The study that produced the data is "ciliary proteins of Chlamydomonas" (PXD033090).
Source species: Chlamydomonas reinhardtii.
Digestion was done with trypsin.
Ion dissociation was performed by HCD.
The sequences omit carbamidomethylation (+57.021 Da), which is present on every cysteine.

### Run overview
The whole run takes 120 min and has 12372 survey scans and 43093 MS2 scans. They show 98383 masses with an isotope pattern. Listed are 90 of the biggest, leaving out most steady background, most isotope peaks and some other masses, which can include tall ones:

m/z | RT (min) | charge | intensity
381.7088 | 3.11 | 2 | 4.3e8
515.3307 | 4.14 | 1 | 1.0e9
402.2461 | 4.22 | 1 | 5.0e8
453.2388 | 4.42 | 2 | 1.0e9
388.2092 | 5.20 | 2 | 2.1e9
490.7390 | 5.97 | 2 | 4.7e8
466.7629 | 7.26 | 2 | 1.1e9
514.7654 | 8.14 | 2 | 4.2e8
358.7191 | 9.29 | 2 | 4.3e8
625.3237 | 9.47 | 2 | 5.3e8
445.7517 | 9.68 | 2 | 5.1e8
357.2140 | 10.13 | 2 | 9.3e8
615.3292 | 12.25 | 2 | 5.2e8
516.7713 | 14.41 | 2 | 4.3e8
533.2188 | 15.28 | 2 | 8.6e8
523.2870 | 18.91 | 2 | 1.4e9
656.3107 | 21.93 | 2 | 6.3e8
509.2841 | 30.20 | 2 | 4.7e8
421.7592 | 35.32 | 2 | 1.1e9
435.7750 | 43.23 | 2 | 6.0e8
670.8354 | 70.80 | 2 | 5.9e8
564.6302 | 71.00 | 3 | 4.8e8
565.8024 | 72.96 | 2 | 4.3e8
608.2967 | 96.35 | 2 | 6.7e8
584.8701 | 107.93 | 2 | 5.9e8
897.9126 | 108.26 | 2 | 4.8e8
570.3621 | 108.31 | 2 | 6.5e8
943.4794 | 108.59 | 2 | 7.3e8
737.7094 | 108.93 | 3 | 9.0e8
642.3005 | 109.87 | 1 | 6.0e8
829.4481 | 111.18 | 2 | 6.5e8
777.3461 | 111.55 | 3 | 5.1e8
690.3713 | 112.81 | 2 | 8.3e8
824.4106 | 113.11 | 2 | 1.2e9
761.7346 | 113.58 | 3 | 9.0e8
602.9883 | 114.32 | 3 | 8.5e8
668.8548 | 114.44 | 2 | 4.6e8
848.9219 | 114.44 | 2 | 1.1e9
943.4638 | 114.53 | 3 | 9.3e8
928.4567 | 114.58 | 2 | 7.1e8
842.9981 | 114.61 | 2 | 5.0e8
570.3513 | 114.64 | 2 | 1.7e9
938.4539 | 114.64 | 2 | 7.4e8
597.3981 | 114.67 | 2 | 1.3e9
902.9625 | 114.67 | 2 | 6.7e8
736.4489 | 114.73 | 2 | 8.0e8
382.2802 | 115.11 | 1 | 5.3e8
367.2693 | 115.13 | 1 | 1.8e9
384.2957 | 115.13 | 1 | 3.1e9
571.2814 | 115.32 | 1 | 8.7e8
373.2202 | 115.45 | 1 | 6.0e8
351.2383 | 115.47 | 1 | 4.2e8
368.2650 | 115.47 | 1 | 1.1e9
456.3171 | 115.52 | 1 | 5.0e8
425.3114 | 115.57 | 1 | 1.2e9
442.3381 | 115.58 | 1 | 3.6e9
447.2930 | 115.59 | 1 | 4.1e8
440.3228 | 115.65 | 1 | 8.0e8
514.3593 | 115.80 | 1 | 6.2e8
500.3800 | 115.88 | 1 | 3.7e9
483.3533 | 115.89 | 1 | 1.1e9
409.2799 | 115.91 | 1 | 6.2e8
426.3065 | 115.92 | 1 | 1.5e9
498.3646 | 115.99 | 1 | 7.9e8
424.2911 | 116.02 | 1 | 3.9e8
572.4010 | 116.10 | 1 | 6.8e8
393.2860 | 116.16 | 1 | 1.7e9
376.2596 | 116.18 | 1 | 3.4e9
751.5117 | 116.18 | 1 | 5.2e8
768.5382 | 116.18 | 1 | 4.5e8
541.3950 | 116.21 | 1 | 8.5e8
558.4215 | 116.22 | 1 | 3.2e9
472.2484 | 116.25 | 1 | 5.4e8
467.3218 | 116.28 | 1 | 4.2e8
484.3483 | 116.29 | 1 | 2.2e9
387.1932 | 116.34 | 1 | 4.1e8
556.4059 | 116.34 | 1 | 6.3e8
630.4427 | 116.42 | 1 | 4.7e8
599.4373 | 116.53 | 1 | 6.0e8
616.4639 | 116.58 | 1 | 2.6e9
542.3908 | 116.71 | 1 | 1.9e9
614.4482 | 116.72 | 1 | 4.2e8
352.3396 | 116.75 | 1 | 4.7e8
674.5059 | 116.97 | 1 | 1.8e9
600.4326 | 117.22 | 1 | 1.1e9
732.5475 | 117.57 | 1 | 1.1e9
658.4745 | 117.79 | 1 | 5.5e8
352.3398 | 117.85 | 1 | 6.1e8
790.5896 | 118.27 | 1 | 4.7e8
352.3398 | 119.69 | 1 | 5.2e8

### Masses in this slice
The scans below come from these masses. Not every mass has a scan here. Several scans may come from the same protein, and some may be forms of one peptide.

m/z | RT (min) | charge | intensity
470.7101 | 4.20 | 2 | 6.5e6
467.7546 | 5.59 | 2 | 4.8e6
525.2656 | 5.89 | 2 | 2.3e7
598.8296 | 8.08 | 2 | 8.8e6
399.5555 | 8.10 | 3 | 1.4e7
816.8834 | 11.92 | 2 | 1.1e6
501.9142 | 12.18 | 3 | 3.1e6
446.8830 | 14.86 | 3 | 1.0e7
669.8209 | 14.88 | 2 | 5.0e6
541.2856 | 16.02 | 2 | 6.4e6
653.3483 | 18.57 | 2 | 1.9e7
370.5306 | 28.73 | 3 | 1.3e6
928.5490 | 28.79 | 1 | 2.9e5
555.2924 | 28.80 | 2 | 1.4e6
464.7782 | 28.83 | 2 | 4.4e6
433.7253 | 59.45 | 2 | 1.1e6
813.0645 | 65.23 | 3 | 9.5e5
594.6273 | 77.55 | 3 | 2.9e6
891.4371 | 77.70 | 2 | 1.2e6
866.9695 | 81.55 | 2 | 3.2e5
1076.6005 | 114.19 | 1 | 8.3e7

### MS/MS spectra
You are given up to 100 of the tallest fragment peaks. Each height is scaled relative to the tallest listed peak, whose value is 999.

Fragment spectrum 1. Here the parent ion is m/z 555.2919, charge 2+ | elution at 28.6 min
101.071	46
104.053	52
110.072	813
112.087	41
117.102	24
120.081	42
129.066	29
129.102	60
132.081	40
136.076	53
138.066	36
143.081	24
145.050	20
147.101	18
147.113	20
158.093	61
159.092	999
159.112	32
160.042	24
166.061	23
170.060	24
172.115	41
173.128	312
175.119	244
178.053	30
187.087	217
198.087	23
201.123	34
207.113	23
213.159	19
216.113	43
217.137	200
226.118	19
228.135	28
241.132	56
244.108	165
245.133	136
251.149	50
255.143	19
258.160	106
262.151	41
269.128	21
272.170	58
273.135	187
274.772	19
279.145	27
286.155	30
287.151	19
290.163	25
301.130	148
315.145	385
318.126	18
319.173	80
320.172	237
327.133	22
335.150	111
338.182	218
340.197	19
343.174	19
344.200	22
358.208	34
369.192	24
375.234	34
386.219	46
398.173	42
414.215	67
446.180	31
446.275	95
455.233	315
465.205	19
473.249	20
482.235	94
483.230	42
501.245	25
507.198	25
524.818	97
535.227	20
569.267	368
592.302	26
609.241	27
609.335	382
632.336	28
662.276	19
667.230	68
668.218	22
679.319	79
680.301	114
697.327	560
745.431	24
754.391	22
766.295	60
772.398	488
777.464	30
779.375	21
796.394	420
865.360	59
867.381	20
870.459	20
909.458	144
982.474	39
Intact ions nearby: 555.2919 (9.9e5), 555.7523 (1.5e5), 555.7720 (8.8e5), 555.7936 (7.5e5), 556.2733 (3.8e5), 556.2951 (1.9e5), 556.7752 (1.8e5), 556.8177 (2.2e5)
Assignment: SIHYYALSR (prob. 99%)
Source protein: Uncharacterized protein (CHLRE_12g484900v5, A0A2K3D1R4)
Ions assigned:
y1	175.119
y2	262.151
y3	375.234
y4	446.275
y5	609.335
y6	772.398
y7	909.458
y7^2	455.233
b2	201.123
b3	338.182
b4	501.245
y1-17	158.093
y3-17	358.208
y6-18	754.391
b3-18	320.172
b4-18	483.230
a2	173.128
a4	473.249
int YYA	398.173
int IHY	414.215
int HYYA	535.227
imm(H)	110.072
imm(R-17)	112.087
imm(Y)	136.076

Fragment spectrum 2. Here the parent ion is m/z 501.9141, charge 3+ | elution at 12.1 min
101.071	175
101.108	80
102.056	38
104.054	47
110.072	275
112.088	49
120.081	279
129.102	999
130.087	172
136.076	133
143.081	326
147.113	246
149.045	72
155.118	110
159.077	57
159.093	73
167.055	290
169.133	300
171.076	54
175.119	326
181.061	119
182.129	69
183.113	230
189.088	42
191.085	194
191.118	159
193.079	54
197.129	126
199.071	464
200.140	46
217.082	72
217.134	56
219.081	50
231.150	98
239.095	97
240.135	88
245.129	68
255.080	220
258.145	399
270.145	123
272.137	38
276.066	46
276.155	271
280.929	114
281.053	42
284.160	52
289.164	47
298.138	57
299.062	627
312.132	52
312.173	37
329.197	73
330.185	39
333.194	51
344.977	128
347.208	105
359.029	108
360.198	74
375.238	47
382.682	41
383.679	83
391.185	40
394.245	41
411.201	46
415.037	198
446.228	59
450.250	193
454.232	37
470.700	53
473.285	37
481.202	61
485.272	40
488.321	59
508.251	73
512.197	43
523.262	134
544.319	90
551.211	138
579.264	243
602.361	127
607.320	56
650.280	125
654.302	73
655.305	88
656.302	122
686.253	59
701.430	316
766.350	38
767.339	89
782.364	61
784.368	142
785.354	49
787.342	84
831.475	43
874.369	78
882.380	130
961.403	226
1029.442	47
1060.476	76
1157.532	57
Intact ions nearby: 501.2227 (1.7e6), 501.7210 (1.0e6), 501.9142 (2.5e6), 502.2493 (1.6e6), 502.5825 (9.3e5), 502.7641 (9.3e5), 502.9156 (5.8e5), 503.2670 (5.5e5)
Assignment: KAFPVSSHVCDEK (prob. 99%)
Source protein: Uncharacterized protein (CHLRE_12g484900v5, A0A2K3D1R4)
Ions assigned:
y1	147.113
y2	276.155
y3	391.185
y4	551.211
y5	650.280
y6	787.342
y7	874.369
y8	961.403
y8^2	481.202
y9	1060.476
y10	1157.532
y10^2	579.264
b2	200.140
b3	347.208
y1-18	129.102
y1-17	130.087
y2-18	258.145
b2-18	182.129
b2-17	183.113
b3-18	329.197
b3-17	330.185
a1	101.108
int PVS	284.160
int SSH	312.132
int VSSH	411.201
int PVSSH	508.251
int PVSSHV	607.320
imm(E)	102.056
imm(H)	110.072
imm(F)	120.081
Likely co-fragmented peptide: SMQMYANR [z=2] - y1 175.119, b2 219.081, y2 289.164, y3 360.198, y4 523.262, y5 654.302, y6 782.364

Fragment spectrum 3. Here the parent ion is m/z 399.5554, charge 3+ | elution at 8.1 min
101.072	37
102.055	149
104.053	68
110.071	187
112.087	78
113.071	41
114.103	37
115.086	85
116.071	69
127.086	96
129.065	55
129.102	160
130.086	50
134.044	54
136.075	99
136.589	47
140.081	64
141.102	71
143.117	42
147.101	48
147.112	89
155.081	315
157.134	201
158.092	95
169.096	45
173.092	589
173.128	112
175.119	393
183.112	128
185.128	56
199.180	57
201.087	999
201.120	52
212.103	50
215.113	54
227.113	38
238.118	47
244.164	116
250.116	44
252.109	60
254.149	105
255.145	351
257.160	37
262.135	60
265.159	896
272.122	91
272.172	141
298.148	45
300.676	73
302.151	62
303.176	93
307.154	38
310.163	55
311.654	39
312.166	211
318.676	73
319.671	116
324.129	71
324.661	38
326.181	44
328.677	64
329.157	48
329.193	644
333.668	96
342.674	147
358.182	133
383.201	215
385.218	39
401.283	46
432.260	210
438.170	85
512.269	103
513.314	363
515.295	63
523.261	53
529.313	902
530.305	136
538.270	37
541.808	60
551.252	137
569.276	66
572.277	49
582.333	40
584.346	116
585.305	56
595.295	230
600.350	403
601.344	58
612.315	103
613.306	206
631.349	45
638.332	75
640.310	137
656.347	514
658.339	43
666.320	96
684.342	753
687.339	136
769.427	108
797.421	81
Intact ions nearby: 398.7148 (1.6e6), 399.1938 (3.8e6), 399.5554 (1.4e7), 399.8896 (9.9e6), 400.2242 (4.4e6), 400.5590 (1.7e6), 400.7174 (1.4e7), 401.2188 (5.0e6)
Assignment: GGSRPGTAIAGPR (prob. 99%)
Source protein: Uncharacterized protein (CHLRE_12g484900v5, A0A2K3D1R4)
Ions assigned:
y1	175.119
y2	272.172
y2^2	136.589
y3	329.193
y5	513.314
y5^2	257.160
y6	584.346
y11^2	541.808
b4	358.182
b7	613.306
b7^2	307.154
b8	684.342
b8^2	342.674
b9	797.421
y1-17	158.092
y2-17	255.145
y3-17	312.166
y4-17	383.201
b7-18	595.295
b7-18^2	298.148
b8-18^2	333.668
a8	656.347
a9	769.427
imm(R-17)	112.087

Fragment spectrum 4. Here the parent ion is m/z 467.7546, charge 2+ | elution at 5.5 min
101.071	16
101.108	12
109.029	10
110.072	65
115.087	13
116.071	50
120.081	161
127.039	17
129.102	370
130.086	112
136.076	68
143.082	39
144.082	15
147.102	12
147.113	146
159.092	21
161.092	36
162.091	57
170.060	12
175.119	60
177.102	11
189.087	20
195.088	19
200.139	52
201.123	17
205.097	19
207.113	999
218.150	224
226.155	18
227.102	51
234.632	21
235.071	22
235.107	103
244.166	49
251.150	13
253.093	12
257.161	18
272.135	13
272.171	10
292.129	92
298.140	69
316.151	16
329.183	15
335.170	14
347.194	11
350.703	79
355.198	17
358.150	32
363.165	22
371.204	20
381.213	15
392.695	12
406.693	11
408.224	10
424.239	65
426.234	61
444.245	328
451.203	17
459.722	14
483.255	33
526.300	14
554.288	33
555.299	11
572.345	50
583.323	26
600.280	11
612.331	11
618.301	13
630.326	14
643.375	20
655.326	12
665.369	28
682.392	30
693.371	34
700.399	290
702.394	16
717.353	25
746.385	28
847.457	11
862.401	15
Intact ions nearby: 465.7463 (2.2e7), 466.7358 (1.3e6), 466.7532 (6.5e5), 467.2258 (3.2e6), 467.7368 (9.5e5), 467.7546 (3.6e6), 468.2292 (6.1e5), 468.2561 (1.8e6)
Assignment: SFGAKPEAK (prob. 99%)
Source protein: Uncharacterized protein (CHLRE_12g484900v5, A0A2K3D1R4)
Ions assigned:
y1	147.113
y2	218.150
y3	347.194
y4	444.245
y5	572.345
y6	643.375
y7	700.399
y7^2	350.703
y8	847.457
y8^2	424.239
b2	235.107
b3	292.129
b4	363.165
b7	717.353
y1-18	129.102
y1-17	130.086
y2-18	200.139
y2-17	201.123
y3-18	329.183
y4-18	426.234
y7-18	682.392
a2	207.113
a4	335.170
int FG-28	177.102
int FG	205.097
int KP	226.155
int PE	227.102
int GAK	257.161
int PEA	298.140
int KPE	355.198
imm(K)	101.108
imm(F)	120.081

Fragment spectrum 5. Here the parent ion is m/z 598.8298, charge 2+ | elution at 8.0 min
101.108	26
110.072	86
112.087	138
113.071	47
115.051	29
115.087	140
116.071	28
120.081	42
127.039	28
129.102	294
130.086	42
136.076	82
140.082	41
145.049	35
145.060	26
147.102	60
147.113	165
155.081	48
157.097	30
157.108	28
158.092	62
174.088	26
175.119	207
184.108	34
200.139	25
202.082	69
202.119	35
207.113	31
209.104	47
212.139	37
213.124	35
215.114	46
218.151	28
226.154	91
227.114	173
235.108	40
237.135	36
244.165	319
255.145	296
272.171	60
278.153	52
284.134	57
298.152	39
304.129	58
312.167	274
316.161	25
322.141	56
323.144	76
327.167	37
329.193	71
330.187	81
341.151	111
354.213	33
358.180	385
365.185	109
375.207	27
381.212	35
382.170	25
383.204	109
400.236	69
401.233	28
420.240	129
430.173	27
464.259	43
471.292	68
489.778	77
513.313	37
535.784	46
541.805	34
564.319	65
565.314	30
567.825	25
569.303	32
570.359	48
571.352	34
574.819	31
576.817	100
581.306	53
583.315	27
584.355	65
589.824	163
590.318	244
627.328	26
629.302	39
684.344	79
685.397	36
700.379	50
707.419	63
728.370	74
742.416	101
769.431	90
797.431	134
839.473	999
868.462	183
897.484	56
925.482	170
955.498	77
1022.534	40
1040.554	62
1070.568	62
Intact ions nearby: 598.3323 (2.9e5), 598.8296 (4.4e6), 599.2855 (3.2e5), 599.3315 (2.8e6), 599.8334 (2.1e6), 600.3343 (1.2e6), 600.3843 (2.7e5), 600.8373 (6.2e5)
Same neutral mass as scan 3, at another charge and at about the same time. Recurring here: that scan's b8, b9, y1, y2, y3, y5, y6 and y11^2.
Assignment: GGSRPGTAIAGPR (prob. 99%)
Source protein: Uncharacterized protein (CHLRE_12g484900v5, A0A2K3D1R4)
Ions assigned:
y1	175.119
y2	272.171
y3	329.193
y4	400.236
y5	513.313
y6	584.355
y7	685.397
y8	742.416
y9	839.473
y9^2	420.240
y11^2	541.805
b2	115.051
b3	202.082
b4	358.180
b8	684.344
b9	797.431
b10	868.462
b11	925.482
b12	1022.534
y1-18	157.108
y1-17	158.092
y2-17	255.145
y3-17	312.167
y4-17	383.204
y10-17^2	489.778
b4-17	341.151
b7-18^2	298.152
a3	174.088
a4	330.187
a9	769.431
a11	897.484
parent-18^2	589.824
parent-17^2	590.318
int GS	145.060
int PG	155.081
int PGTA	327.167
imm(R-17)	112.087

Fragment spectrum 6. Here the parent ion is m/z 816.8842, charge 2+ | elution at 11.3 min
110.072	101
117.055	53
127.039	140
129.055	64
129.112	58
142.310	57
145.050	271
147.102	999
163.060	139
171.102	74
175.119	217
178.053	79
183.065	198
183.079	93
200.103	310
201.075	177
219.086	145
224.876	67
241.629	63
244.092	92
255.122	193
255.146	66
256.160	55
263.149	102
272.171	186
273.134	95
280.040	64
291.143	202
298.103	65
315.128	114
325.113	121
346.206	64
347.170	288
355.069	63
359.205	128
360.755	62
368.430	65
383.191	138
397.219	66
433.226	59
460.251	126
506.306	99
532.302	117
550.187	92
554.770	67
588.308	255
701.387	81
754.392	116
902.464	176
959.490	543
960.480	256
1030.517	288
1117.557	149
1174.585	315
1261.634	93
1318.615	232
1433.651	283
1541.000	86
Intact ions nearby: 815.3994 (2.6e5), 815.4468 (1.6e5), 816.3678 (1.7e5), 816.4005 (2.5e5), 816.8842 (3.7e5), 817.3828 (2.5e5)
Assignment: AQN[Deamidated]GSGSAGSGGLGATSPR (prob. 90%)
Source protein: Uncharacterized protein (CHLRE_12g484900v5, A0A2K3D1R4)
Ions assigned:
y1	175.119
y2	272.171
y3	359.205
y4	460.251
y6	588.308
y7	701.387
y10	902.464
y11	959.490
y12	1030.517
y13	1117.557
y14	1174.585
y16	1318.615
y17	1433.651
b2	200.103
b3	315.128
y2-17	255.146
b2-17	183.079
b3-17	298.103
int QN[Deamidated]	244.092
imm(R)	129.112

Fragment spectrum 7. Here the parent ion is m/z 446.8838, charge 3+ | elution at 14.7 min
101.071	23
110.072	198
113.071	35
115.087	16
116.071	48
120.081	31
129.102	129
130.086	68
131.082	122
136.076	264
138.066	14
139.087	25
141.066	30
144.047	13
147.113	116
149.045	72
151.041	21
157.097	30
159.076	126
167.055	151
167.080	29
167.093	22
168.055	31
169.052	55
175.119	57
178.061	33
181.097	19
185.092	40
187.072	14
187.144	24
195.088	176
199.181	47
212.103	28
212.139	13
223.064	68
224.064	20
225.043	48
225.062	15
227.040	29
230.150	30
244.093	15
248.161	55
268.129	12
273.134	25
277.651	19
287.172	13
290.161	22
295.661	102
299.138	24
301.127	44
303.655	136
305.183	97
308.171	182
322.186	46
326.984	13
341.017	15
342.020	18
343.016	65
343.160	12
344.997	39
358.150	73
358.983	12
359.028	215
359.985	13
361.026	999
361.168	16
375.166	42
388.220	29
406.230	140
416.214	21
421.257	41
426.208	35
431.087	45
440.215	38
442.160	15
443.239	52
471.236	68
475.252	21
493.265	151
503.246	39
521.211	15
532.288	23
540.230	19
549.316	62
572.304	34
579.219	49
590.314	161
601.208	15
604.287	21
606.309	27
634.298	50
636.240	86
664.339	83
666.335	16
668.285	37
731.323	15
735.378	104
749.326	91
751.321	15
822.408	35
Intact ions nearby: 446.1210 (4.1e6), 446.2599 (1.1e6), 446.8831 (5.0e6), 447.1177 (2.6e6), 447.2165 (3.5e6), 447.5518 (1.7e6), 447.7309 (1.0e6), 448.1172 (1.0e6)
Assignment: LGHYYDPSTGTK (prob. 99%)
Source protein: Uncharacterized protein (CHLRE_12g484900v5, A0A2K3D1R4)
Ions assigned:
y1	147.113
y2	248.161
y3	305.183
y4	406.230
y5	493.265
y6	590.314
y6^2	295.661
b3	308.171
b4	471.236
b5	634.298
b6	749.326
b6^2	375.166
y1-18	129.102
y1-17	130.086
y2-18	230.150
y2-17^2	116.071
y3-18	287.172
y4-18	388.220
y5-18	475.252
y6-18	572.304
b3-18	290.161
a4	443.239
int PSTG	343.160
int GHY	358.150
int YYD	442.160
int GHYY	521.211
int HYYD	579.219
imm(H)	110.072
imm(Y)	136.076

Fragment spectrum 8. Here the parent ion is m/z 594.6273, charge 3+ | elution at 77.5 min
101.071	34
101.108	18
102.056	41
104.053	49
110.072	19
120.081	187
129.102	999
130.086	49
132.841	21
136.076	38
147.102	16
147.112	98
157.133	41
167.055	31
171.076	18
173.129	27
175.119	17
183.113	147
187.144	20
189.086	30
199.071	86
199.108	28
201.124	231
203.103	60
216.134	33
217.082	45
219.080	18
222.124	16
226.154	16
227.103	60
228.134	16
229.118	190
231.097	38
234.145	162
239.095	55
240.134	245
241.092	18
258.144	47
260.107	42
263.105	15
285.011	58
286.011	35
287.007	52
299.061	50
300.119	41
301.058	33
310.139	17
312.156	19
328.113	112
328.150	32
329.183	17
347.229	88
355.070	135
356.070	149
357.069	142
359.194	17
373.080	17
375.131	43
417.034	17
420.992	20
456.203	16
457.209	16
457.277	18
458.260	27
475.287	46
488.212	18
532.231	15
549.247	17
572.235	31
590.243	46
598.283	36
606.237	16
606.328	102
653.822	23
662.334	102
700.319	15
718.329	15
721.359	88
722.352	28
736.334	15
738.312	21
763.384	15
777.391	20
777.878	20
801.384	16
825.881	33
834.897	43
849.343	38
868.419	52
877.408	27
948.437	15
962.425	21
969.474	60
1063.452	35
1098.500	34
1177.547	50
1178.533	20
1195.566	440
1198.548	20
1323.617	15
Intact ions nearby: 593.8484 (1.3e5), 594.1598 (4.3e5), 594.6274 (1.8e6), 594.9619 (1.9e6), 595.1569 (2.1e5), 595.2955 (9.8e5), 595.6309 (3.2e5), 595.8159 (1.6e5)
Assignment: IDTEKPETFDMQLSK (prob. 99%)
Source protein: Uncharacterized protein (CHLRE_12g484900v5, A0A2K3D1R4)
Ions assigned:
y1	147.112
y2	234.145
y3	347.229
y4	475.287
y5	606.328
y6	721.359
y7	868.419
y8	969.474
y9	1098.500
y10	1195.566
y10^2	598.283
y11^2	662.334
y13^2	777.391
y14^2	834.897
b2	229.118
b12^2	718.329
y1-18	129.102
y1-17	130.086
y2-18	216.134
y4-18	457.277
y4-17	458.260
y10-18	1177.547
y10-17	1178.533
y11-17^2	653.822
y14-18^2	825.881
b3-18	312.156
a2	201.124
int PET-18	310.139
int PET	328.150
int QLS	329.183
int TEK	359.194
int DMQ	375.131
int PETFD	590.243
imm(Q)	101.071
imm(K)	101.108
imm(E)	102.056
imm(M)	104.053
imm(F)	120.081

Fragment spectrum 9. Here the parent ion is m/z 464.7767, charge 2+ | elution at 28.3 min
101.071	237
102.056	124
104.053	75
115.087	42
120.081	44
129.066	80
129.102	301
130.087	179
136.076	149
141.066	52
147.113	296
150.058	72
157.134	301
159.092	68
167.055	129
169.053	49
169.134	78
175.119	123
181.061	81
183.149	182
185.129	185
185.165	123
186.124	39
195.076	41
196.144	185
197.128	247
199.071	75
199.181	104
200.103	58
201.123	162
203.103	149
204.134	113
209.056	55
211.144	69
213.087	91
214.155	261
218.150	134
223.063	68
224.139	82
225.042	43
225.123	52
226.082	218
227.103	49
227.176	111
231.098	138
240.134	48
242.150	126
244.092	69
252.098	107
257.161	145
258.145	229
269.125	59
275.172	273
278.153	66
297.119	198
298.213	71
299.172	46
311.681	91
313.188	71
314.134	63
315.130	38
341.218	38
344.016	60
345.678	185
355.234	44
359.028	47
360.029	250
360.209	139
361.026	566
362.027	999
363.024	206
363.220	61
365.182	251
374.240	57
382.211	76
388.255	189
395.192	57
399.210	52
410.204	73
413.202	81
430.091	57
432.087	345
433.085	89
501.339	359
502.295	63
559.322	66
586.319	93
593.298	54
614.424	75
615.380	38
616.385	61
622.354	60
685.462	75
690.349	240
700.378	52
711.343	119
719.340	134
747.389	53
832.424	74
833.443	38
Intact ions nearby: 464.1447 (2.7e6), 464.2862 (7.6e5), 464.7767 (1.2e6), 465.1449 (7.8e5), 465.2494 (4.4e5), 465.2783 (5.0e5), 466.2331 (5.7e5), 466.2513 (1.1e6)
Assignment: ENAILLQK (prob. 98%)
Source protein: Uncharacterized protein (CHLRE_12g484900v5, A0A2K3D1R4)
Ions assigned:
y1	147.113
y2	275.172
y3	388.255
y4	501.339
y5	614.424
y6	685.462
b2	244.092
b3	315.130
y1-18	129.102
y1-17	130.087
y2-18	257.161
y2-17	258.145
b2-18	226.082
b3-18	297.119
b4-18	410.204
a1	102.056
imm(Q)	101.071

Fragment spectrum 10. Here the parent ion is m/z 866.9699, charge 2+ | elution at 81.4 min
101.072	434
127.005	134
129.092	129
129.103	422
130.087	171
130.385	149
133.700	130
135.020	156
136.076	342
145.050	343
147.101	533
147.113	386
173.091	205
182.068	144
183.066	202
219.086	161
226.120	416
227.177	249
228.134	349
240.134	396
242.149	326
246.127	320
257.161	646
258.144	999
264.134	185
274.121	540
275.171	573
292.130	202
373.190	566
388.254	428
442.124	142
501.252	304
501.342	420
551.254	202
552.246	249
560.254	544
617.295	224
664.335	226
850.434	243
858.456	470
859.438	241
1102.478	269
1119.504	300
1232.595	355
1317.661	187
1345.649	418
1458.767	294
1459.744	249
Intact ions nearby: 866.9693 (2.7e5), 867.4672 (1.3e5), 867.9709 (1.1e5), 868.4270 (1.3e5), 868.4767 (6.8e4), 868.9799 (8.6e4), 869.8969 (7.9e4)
Compared with scan 9, the neutral mass is about 804.39 Da heavier. The peaks in common include scan 9's y1, y2, y3 and y4. Moved by the same mass: scan 9's b3 to 1119.504 (b9 here).
Assignment: QYEIDRENAILLQK (prob. 90%)
Source protein: Uncharacterized protein (CHLRE_12g484900v5, A0A2K3D1R4)
Ions assigned:
y1	147.113
y2	275.171
y3	388.254
y4	501.342
b2	292.130
b9	1119.504
b9^2	560.254
b10	1232.595
b11	1345.649
b12	1458.767
y1-18	129.103
y1-17	130.087
y2-18	257.161
y2-17	258.144
b2-18	274.121
b9-17	1102.478
b9-18^2	551.254
b11-18^2	664.335
a1	101.072
a2	264.134
parent-17^2	858.456
int IL	227.177
int LQ	242.149
imm(Y)	136.076

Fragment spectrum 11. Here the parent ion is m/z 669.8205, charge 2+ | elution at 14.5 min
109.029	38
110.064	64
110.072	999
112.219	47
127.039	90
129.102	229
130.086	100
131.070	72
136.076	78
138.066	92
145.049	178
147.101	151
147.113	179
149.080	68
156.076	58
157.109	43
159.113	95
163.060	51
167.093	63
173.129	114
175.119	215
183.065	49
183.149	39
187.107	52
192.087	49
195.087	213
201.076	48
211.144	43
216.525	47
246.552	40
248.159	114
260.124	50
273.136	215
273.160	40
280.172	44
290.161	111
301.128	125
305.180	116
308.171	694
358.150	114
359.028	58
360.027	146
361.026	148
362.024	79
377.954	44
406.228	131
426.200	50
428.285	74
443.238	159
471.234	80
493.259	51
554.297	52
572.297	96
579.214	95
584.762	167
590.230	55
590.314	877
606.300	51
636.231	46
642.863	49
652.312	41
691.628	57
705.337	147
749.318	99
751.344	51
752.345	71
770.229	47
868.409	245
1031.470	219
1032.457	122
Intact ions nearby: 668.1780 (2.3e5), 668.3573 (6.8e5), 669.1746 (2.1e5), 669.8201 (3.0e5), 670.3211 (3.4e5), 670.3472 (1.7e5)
The same neutral mass as scan 7, in a different charge state and at about the same time. Recurring here: scan 7's b4, b6, y1, y2, y3, y4, y5 and y6.
Assignment: LGHYYDPSTGTK (prob. 99%)
Source protein: Uncharacterized protein (CHLRE_12g484900v5, A0A2K3D1R4)
Ions assigned:
y1	147.113
y2	248.159
y3	305.180
y4	406.228
y5	493.259
y6	590.314
y7	705.337
y8	868.409
y9	1031.470
y10^2	584.762
b3	308.171
b4	471.234
b6	749.318
y1-18	129.102
y1-17	130.086
y6-18	572.297
y8-17^2	426.200
b3-18	290.161
a3	280.172
a4	443.238
int GH-28	167.093
int GH	195.087
int TGT	260.124
int HY-28	273.136
int HY	301.128
int GHY	358.150
int HYYD	579.214
imm(H)	110.072
imm(Y)	136.076

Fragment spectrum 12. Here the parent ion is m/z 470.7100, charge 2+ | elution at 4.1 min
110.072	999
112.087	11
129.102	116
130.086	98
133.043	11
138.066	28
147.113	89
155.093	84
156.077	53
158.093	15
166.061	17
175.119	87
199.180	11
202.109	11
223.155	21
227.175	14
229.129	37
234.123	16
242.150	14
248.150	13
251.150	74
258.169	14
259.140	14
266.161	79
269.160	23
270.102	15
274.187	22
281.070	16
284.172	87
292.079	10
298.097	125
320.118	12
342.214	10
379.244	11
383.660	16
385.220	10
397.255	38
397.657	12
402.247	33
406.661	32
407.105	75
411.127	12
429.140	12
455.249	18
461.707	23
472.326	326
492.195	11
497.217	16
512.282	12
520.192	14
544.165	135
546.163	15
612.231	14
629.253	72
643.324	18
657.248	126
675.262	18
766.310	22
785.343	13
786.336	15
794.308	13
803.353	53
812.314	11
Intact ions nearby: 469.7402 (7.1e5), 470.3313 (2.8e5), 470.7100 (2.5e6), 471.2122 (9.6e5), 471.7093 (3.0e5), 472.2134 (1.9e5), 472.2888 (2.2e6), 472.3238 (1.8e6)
Assignment: HCMDLHK (prob. 99%)
Source protein: Uncharacterized protein (CHLRE_12g484900v5, A0A2K3D1R4)
Ions assigned:
y1	147.113
y2	284.172
y3	397.255
y4	512.282
y5	643.324
y6	803.353
b2	298.097
b3	429.140
b4	544.165
b5	657.248
b6	794.308
b6^2	397.657
y1-18	129.102
y1-17	130.086
y2-18	266.161
y3-18	379.244
y6-18	785.343
b3-18	411.127
a2	270.102
a5	629.253
a6	766.310
parent-18^2	461.707
int LH-28	223.155
int LH	251.150
int CM	292.079
int CMD	407.105
int MDLH	497.217
int CMDL	520.192
imm(H)	110.072
imm(C(cam))	133.043

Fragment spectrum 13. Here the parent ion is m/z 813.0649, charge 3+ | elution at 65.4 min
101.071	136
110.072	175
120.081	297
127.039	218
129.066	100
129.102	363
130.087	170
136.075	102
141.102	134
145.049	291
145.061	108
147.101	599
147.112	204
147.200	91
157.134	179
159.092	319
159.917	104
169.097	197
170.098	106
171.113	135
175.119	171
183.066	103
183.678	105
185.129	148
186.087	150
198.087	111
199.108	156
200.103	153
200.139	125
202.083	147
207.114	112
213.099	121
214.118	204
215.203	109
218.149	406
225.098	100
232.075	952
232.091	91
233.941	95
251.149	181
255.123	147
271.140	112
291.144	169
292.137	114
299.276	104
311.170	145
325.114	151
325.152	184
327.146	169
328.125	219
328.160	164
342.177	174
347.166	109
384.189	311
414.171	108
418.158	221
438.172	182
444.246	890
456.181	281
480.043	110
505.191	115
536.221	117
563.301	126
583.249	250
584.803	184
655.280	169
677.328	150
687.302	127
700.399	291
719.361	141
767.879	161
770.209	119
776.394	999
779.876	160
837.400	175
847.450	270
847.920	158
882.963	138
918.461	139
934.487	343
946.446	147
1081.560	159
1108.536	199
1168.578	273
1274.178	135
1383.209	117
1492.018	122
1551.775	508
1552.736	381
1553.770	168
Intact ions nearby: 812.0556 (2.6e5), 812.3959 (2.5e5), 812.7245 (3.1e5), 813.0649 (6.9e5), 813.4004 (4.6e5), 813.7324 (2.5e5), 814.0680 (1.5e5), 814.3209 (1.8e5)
Relative to scan 4, this peptide measures about 1502.68 Da heavier. Recurring here: that scan's y1, y2, y4 and y7.
Assignment: GGSGSGAQAAAAPTGQSFSFGAKPEAK (prob. 90%)
Source protein: Uncharacterized protein (CHLRE_12g484900v5, A0A2K3D1R4)
Ions assigned:
y1	147.112
y2	218.149
y4	444.246
y7	700.399
y9	934.487
y10	1081.560
y11	1168.578
y11^2	584.803
y15	1551.775
y15^2	776.394
y18^2	882.963
y19^2	918.461
b3	202.083
y1-18	129.102
y1-17	130.087
y2-18	200.139
y14-17^2	719.361
y15-17^2	767.879
b5-18	328.125
b7-18	456.181
b9-18	655.280
int AAA	214.118
int SGS	232.091
int AQA	271.140
int AAAP	311.170
int GAQA	328.160
int AQAA	342.177
int PTGQ	384.189
imm(Q)	101.071
imm(F)	120.081

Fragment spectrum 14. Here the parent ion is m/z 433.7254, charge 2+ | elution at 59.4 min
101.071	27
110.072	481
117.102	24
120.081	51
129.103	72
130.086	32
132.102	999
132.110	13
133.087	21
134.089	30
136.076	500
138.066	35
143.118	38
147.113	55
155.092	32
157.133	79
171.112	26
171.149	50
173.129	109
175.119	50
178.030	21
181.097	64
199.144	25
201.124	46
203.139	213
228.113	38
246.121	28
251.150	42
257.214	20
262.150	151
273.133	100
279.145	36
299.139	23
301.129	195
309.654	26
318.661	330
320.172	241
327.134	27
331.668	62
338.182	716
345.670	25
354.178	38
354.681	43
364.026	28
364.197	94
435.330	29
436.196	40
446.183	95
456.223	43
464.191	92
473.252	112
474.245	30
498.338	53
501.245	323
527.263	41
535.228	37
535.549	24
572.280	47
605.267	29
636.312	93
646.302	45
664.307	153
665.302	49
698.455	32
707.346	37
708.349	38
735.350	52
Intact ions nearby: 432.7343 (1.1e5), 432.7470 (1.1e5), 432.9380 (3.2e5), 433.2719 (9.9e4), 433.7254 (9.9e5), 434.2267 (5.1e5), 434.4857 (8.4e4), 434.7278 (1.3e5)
Relative to scan 1, this peptide measures about 243.13 Da lighter. Recurring here: scan 1's b2, b3 and b4. Shifted by that mass: scan 1's y3 to 132.102 (y1 here), y4 to 203.139 (y2 here).
Assignment: SIHYYAL (prob. 90%)
Source protein: Uncharacterized protein (CHLRE_12g484900v5, A0A2K3D1R4)
Ions assigned:
y1	132.102
y2	203.139
b2	201.124
b3	338.182
b4	501.245
b5	664.307
b6	735.350
b3-18	320.172
b5-18	646.302
a2	173.129
a4	473.252
a5	636.312
int IH	251.150
int HY-28	273.133
int YY-28	299.139
int HY	301.129
int YY	327.134
int HYY	464.191
int HYYA	535.228
imm(H)	110.072
imm(Y)	136.076

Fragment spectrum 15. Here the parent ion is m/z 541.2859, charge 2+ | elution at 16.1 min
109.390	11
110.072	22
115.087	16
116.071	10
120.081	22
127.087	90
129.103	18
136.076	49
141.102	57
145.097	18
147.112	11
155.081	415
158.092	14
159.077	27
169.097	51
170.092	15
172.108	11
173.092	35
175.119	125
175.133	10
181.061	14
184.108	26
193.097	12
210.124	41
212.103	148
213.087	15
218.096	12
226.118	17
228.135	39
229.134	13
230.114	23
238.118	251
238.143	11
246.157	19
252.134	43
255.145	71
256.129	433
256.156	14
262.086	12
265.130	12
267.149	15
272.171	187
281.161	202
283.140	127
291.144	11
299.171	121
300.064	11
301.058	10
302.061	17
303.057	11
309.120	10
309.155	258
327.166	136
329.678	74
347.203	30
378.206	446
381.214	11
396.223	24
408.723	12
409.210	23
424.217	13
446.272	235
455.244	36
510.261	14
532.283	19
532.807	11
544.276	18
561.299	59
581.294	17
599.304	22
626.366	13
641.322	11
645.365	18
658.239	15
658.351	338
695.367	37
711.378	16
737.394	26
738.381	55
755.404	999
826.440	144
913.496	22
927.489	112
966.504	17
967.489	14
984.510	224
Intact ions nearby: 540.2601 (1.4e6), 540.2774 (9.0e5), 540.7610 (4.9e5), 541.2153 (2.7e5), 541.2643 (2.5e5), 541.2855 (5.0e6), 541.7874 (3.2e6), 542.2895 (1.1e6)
Assignment: PGTAPPDVTAR (prob. 99%)
Source protein: Uncharacterized protein (CHLRE_12g484900v5, A0A2K3D1R4)
Ions assigned:
y1	175.119
y2	246.157
y3	347.203
y4	446.272
y5	561.299
y6	658.351
y6^2	329.678
y7	755.404
y7^2	378.206
y8	826.440
y9	927.489
y10	984.510
b2	155.081
b3	256.129
b4	327.166
b5	424.217
y1-17	158.092
y5-17	544.276
y6-17	641.322
y7-18	737.394
y7-17	738.381
y9-18^2	455.244
y10-18	966.504
y10-17	967.489
b3-18	238.118
b4-18	309.155
a2	127.087
a3	228.135
a4	299.171
a5	396.223
parent-18^2	532.283
int AP-28	141.102
int TA-28	145.097
int GT	159.077
int AP	169.097
int TA	173.092
int GTA-18	212.103
int PD	213.087
int GTA	230.114
int PPDV	409.210
int PPDVTA	581.294

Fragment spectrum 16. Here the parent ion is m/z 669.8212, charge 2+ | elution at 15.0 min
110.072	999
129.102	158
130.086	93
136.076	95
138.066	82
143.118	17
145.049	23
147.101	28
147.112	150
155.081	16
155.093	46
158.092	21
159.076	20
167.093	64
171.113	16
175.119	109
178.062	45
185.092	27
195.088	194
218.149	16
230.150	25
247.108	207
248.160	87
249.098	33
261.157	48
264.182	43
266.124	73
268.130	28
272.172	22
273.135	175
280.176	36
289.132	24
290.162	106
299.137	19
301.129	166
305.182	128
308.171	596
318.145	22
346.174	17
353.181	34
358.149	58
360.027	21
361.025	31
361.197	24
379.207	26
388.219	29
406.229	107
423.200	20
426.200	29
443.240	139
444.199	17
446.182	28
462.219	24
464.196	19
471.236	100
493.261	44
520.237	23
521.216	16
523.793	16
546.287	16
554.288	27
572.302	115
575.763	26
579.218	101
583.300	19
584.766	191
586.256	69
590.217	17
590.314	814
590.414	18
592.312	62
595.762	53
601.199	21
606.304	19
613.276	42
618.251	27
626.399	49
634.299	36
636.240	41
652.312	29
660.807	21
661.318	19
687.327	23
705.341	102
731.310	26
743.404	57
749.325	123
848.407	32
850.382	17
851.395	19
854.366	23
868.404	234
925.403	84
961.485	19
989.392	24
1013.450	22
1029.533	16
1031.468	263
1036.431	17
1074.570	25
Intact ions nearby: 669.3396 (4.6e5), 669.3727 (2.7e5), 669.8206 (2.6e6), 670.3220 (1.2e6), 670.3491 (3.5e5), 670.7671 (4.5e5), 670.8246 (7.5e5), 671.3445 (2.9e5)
The same precursor as scan 11. Shared peaks include scan 11's y3, y4, y5, y6, y7, y8, y9 and y10^2.
Assignment: LGHYYDPSTGTK (prob. 99%)
Source protein: Uncharacterized protein (CHLRE_12g484900v5, A0A2K3D1R4)
Ions assigned:
y1	147.112
y2	248.160
y3	305.182
y4	406.229
y5	493.261
y6	590.314
y7	705.341
y8	868.404
y9	1031.468
y10^2	584.766
y11^2	613.276
b2	171.113
b3	308.171
b4	471.236
b5	634.299
b6	749.325
y1-18	129.102
y1-17	130.086
y2-18	230.150
y4-18	388.219
y6-18	572.302
y7-18	687.327
y9-18	1013.450
y10-18^2	575.763
b3-18	290.162
b6-18	731.310
a2	143.118
a3	280.176
a4	443.240
a5	606.304
int TG	159.076
int GH-28	167.093
int PS	185.092
int GH	195.088
int HY-28	273.135
int HY	301.129
int GHY	358.149
int HYY	464.196
int GHYY	521.216
int HYYD	579.218
imm(H)	110.072
imm(Y)	136.076

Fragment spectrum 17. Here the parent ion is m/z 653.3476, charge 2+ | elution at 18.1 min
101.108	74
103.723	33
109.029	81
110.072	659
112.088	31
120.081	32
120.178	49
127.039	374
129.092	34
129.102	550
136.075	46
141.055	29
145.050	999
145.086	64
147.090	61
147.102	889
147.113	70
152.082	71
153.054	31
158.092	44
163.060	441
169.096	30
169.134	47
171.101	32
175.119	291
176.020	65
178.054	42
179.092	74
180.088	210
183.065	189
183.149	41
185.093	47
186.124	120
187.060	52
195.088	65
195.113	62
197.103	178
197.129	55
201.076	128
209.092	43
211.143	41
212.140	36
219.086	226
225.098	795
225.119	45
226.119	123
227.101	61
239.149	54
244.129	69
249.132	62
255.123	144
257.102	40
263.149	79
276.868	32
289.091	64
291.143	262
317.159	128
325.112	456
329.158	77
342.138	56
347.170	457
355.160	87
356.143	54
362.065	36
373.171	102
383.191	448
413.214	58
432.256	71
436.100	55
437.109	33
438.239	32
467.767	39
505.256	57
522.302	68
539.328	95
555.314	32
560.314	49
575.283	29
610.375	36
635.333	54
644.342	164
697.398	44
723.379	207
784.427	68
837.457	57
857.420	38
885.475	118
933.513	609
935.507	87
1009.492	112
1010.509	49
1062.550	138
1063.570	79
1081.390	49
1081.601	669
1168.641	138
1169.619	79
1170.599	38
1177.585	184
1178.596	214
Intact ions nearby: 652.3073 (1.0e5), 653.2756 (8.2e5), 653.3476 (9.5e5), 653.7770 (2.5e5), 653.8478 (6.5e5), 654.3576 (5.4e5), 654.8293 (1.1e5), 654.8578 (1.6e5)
Assignment: HSPVTSSAPGPLR (prob. 95%)
Source protein: Uncharacterized protein (CHLRE_12g484900v5, A0A2K3D1R4)
Ions assigned:
y1	175.119
y5	539.328
y6	610.375
y7	697.398
y8	784.427
y9	885.475
y11	1081.601
y12	1168.641
b2	225.098
y1-17	158.092
y5-17	522.302
y11-18	1063.570
a2	197.103
parent-18^2	644.342
int APG	226.119
imm(H)	110.072
imm(R-17)	112.088
Likely co-fragmented peptide: KDEPIYQASVR [z=2] - b2 244.129, b3 373.171, y4 432.256, y5 560.314, y6 723.379, y8 933.513, y9 1062.550, y10 1177.585

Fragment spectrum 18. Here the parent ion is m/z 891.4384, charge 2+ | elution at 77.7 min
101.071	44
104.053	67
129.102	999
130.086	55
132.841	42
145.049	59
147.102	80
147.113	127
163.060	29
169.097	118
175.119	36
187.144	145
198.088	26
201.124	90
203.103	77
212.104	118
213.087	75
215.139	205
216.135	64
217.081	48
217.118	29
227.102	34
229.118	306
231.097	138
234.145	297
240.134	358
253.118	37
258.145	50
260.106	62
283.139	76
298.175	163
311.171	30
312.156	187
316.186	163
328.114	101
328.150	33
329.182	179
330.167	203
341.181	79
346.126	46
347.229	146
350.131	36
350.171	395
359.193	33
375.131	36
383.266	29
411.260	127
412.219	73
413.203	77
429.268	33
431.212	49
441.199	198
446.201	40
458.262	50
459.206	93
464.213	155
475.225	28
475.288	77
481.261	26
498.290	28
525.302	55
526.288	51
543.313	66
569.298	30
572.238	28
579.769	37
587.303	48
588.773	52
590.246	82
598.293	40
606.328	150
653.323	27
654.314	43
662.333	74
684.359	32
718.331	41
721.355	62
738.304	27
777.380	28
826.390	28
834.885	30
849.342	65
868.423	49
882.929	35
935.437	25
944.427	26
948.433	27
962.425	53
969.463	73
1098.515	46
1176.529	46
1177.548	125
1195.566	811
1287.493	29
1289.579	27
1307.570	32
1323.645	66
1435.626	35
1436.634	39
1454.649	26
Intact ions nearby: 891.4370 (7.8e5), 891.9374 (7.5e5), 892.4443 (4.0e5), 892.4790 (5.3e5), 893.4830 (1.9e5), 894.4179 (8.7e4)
The same neutral mass as scan 8, in a different charge state and at about the same time. Recurring here: that scan's y7, y8, y9, y10, y10^2, y11^2, y13^2 and y14^2.
Assignment: IDTEKPETFDMQLSK (prob. 99%)
Source protein: Uncharacterized protein (CHLRE_12g484900v5, A0A2K3D1R4)
Ions assigned:
y1	147.113
y2	234.145
y3	347.229
y4	475.288
y5	606.328
y6	721.355
y7	868.423
y8	969.463
y9	1098.515
y10	1195.566
y10^2	598.293
y11^2	662.333
y13^2	777.380
y14^2	834.885
b2	229.118
b3	330.167
b4	459.206
b5	587.303
b6	684.359
b10	1176.529
b10^2	588.773
b11	1307.570
b12	1435.626
b12^2	718.331
y1-18	129.102
y1-17	130.086
y2-18	216.135
y2-17	217.118
y4-17	458.262
y10-18	1177.548
y11-18^2	653.323
b3-18	312.156
b4-18	441.199
b5-18	569.298
b10-18^2	579.769
b11-18	1289.579
a2	201.124
a4	431.212
parent-17^2	882.929
int TE-28	203.103
int TE-18	213.087
int DT	217.081
int PE	227.102
int TE	231.097
int EK-18	240.134
int EK	258.145
int MQ	260.106
int QLS-18	311.171
int DTE-18	328.114
int PET	328.150
int QLS	329.182
int TEK-18	341.181
int DTE	346.126
int TEK	359.193
int DMQ	375.131
int PETFD	590.246
imm(Q)	101.071
imm(M)	104.053
b12 M+1	1436.634

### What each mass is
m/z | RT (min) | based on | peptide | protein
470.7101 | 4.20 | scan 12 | HCMDLHK | Uncharacterized protein (A0A2K3D1R4)
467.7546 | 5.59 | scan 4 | SFGAKPEAK | Uncharacterized protein (A0A2K3D1R4)
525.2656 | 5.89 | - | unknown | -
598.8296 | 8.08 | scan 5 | GGSRPGTAIAGPR | Uncharacterized protein (A0A2K3D1R4)
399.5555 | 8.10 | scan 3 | GGSRPGTAIAGPR | Uncharacterized protein (A0A2K3D1R4)
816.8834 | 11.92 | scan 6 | AQN[Deamidated]GSGSAGSGGLGATSPR | Uncharacterized protein (A0A2K3D1R4)
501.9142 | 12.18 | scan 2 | KAFPVSSHVCDEK | Uncharacterized protein (A0A2K3D1R4)
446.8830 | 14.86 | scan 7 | LGHYYDPSTGTK | Uncharacterized protein (A0A2K3D1R4)
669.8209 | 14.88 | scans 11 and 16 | LGHYYDPSTGTK | Uncharacterized protein (A0A2K3D1R4)
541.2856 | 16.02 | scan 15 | PGTAPPDVTAR | Uncharacterized protein (A0A2K3D1R4)
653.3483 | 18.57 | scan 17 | HSPVTSSAPGPLR | Uncharacterized protein (A0A2K3D1R4)
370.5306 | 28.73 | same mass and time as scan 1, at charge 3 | SIHYYALSR | Uncharacterized protein (A0A2K3D1R4)
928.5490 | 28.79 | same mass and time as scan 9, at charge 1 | ENAILLQK | Uncharacterized protein (A0A2K3D1R4)
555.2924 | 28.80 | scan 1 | SIHYYALSR | Uncharacterized protein (A0A2K3D1R4)
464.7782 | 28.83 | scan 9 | ENAILLQK | Uncharacterized protein (A0A2K3D1R4)
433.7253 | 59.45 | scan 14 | SIHYYAL | Uncharacterized protein (A0A2K3D1R4)
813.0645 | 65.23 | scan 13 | GGSGSGAQAAAAPTGQSFSFGAKPEAK | Uncharacterized protein (A0A2K3D1R4)
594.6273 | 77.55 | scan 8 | IDTEKPETFDMQLSK | Uncharacterized protein (A0A2K3D1R4)
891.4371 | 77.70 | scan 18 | IDTEKPETFDMQLSK | Uncharacterized protein (A0A2K3D1R4)
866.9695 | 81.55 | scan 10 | QYEIDRENAILLQK | Uncharacterized protein (A0A2K3D1R4)
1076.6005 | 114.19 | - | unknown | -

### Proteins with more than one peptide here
- Scans 1, 2, 3, 4, 5, 6, 7, 8, 9, 10, 11, 12, 13, 14, 15, 16, 17 and 18: 14 peptides of Uncharacterized protein (CHLRE_12g484900v5, A0A2K3D1R4). These scans cover residues 7-19, 23-29, 39-53, 64-77, 103-114, 129-148, 235-247, 273-304 and 323-349 of its 547 residues.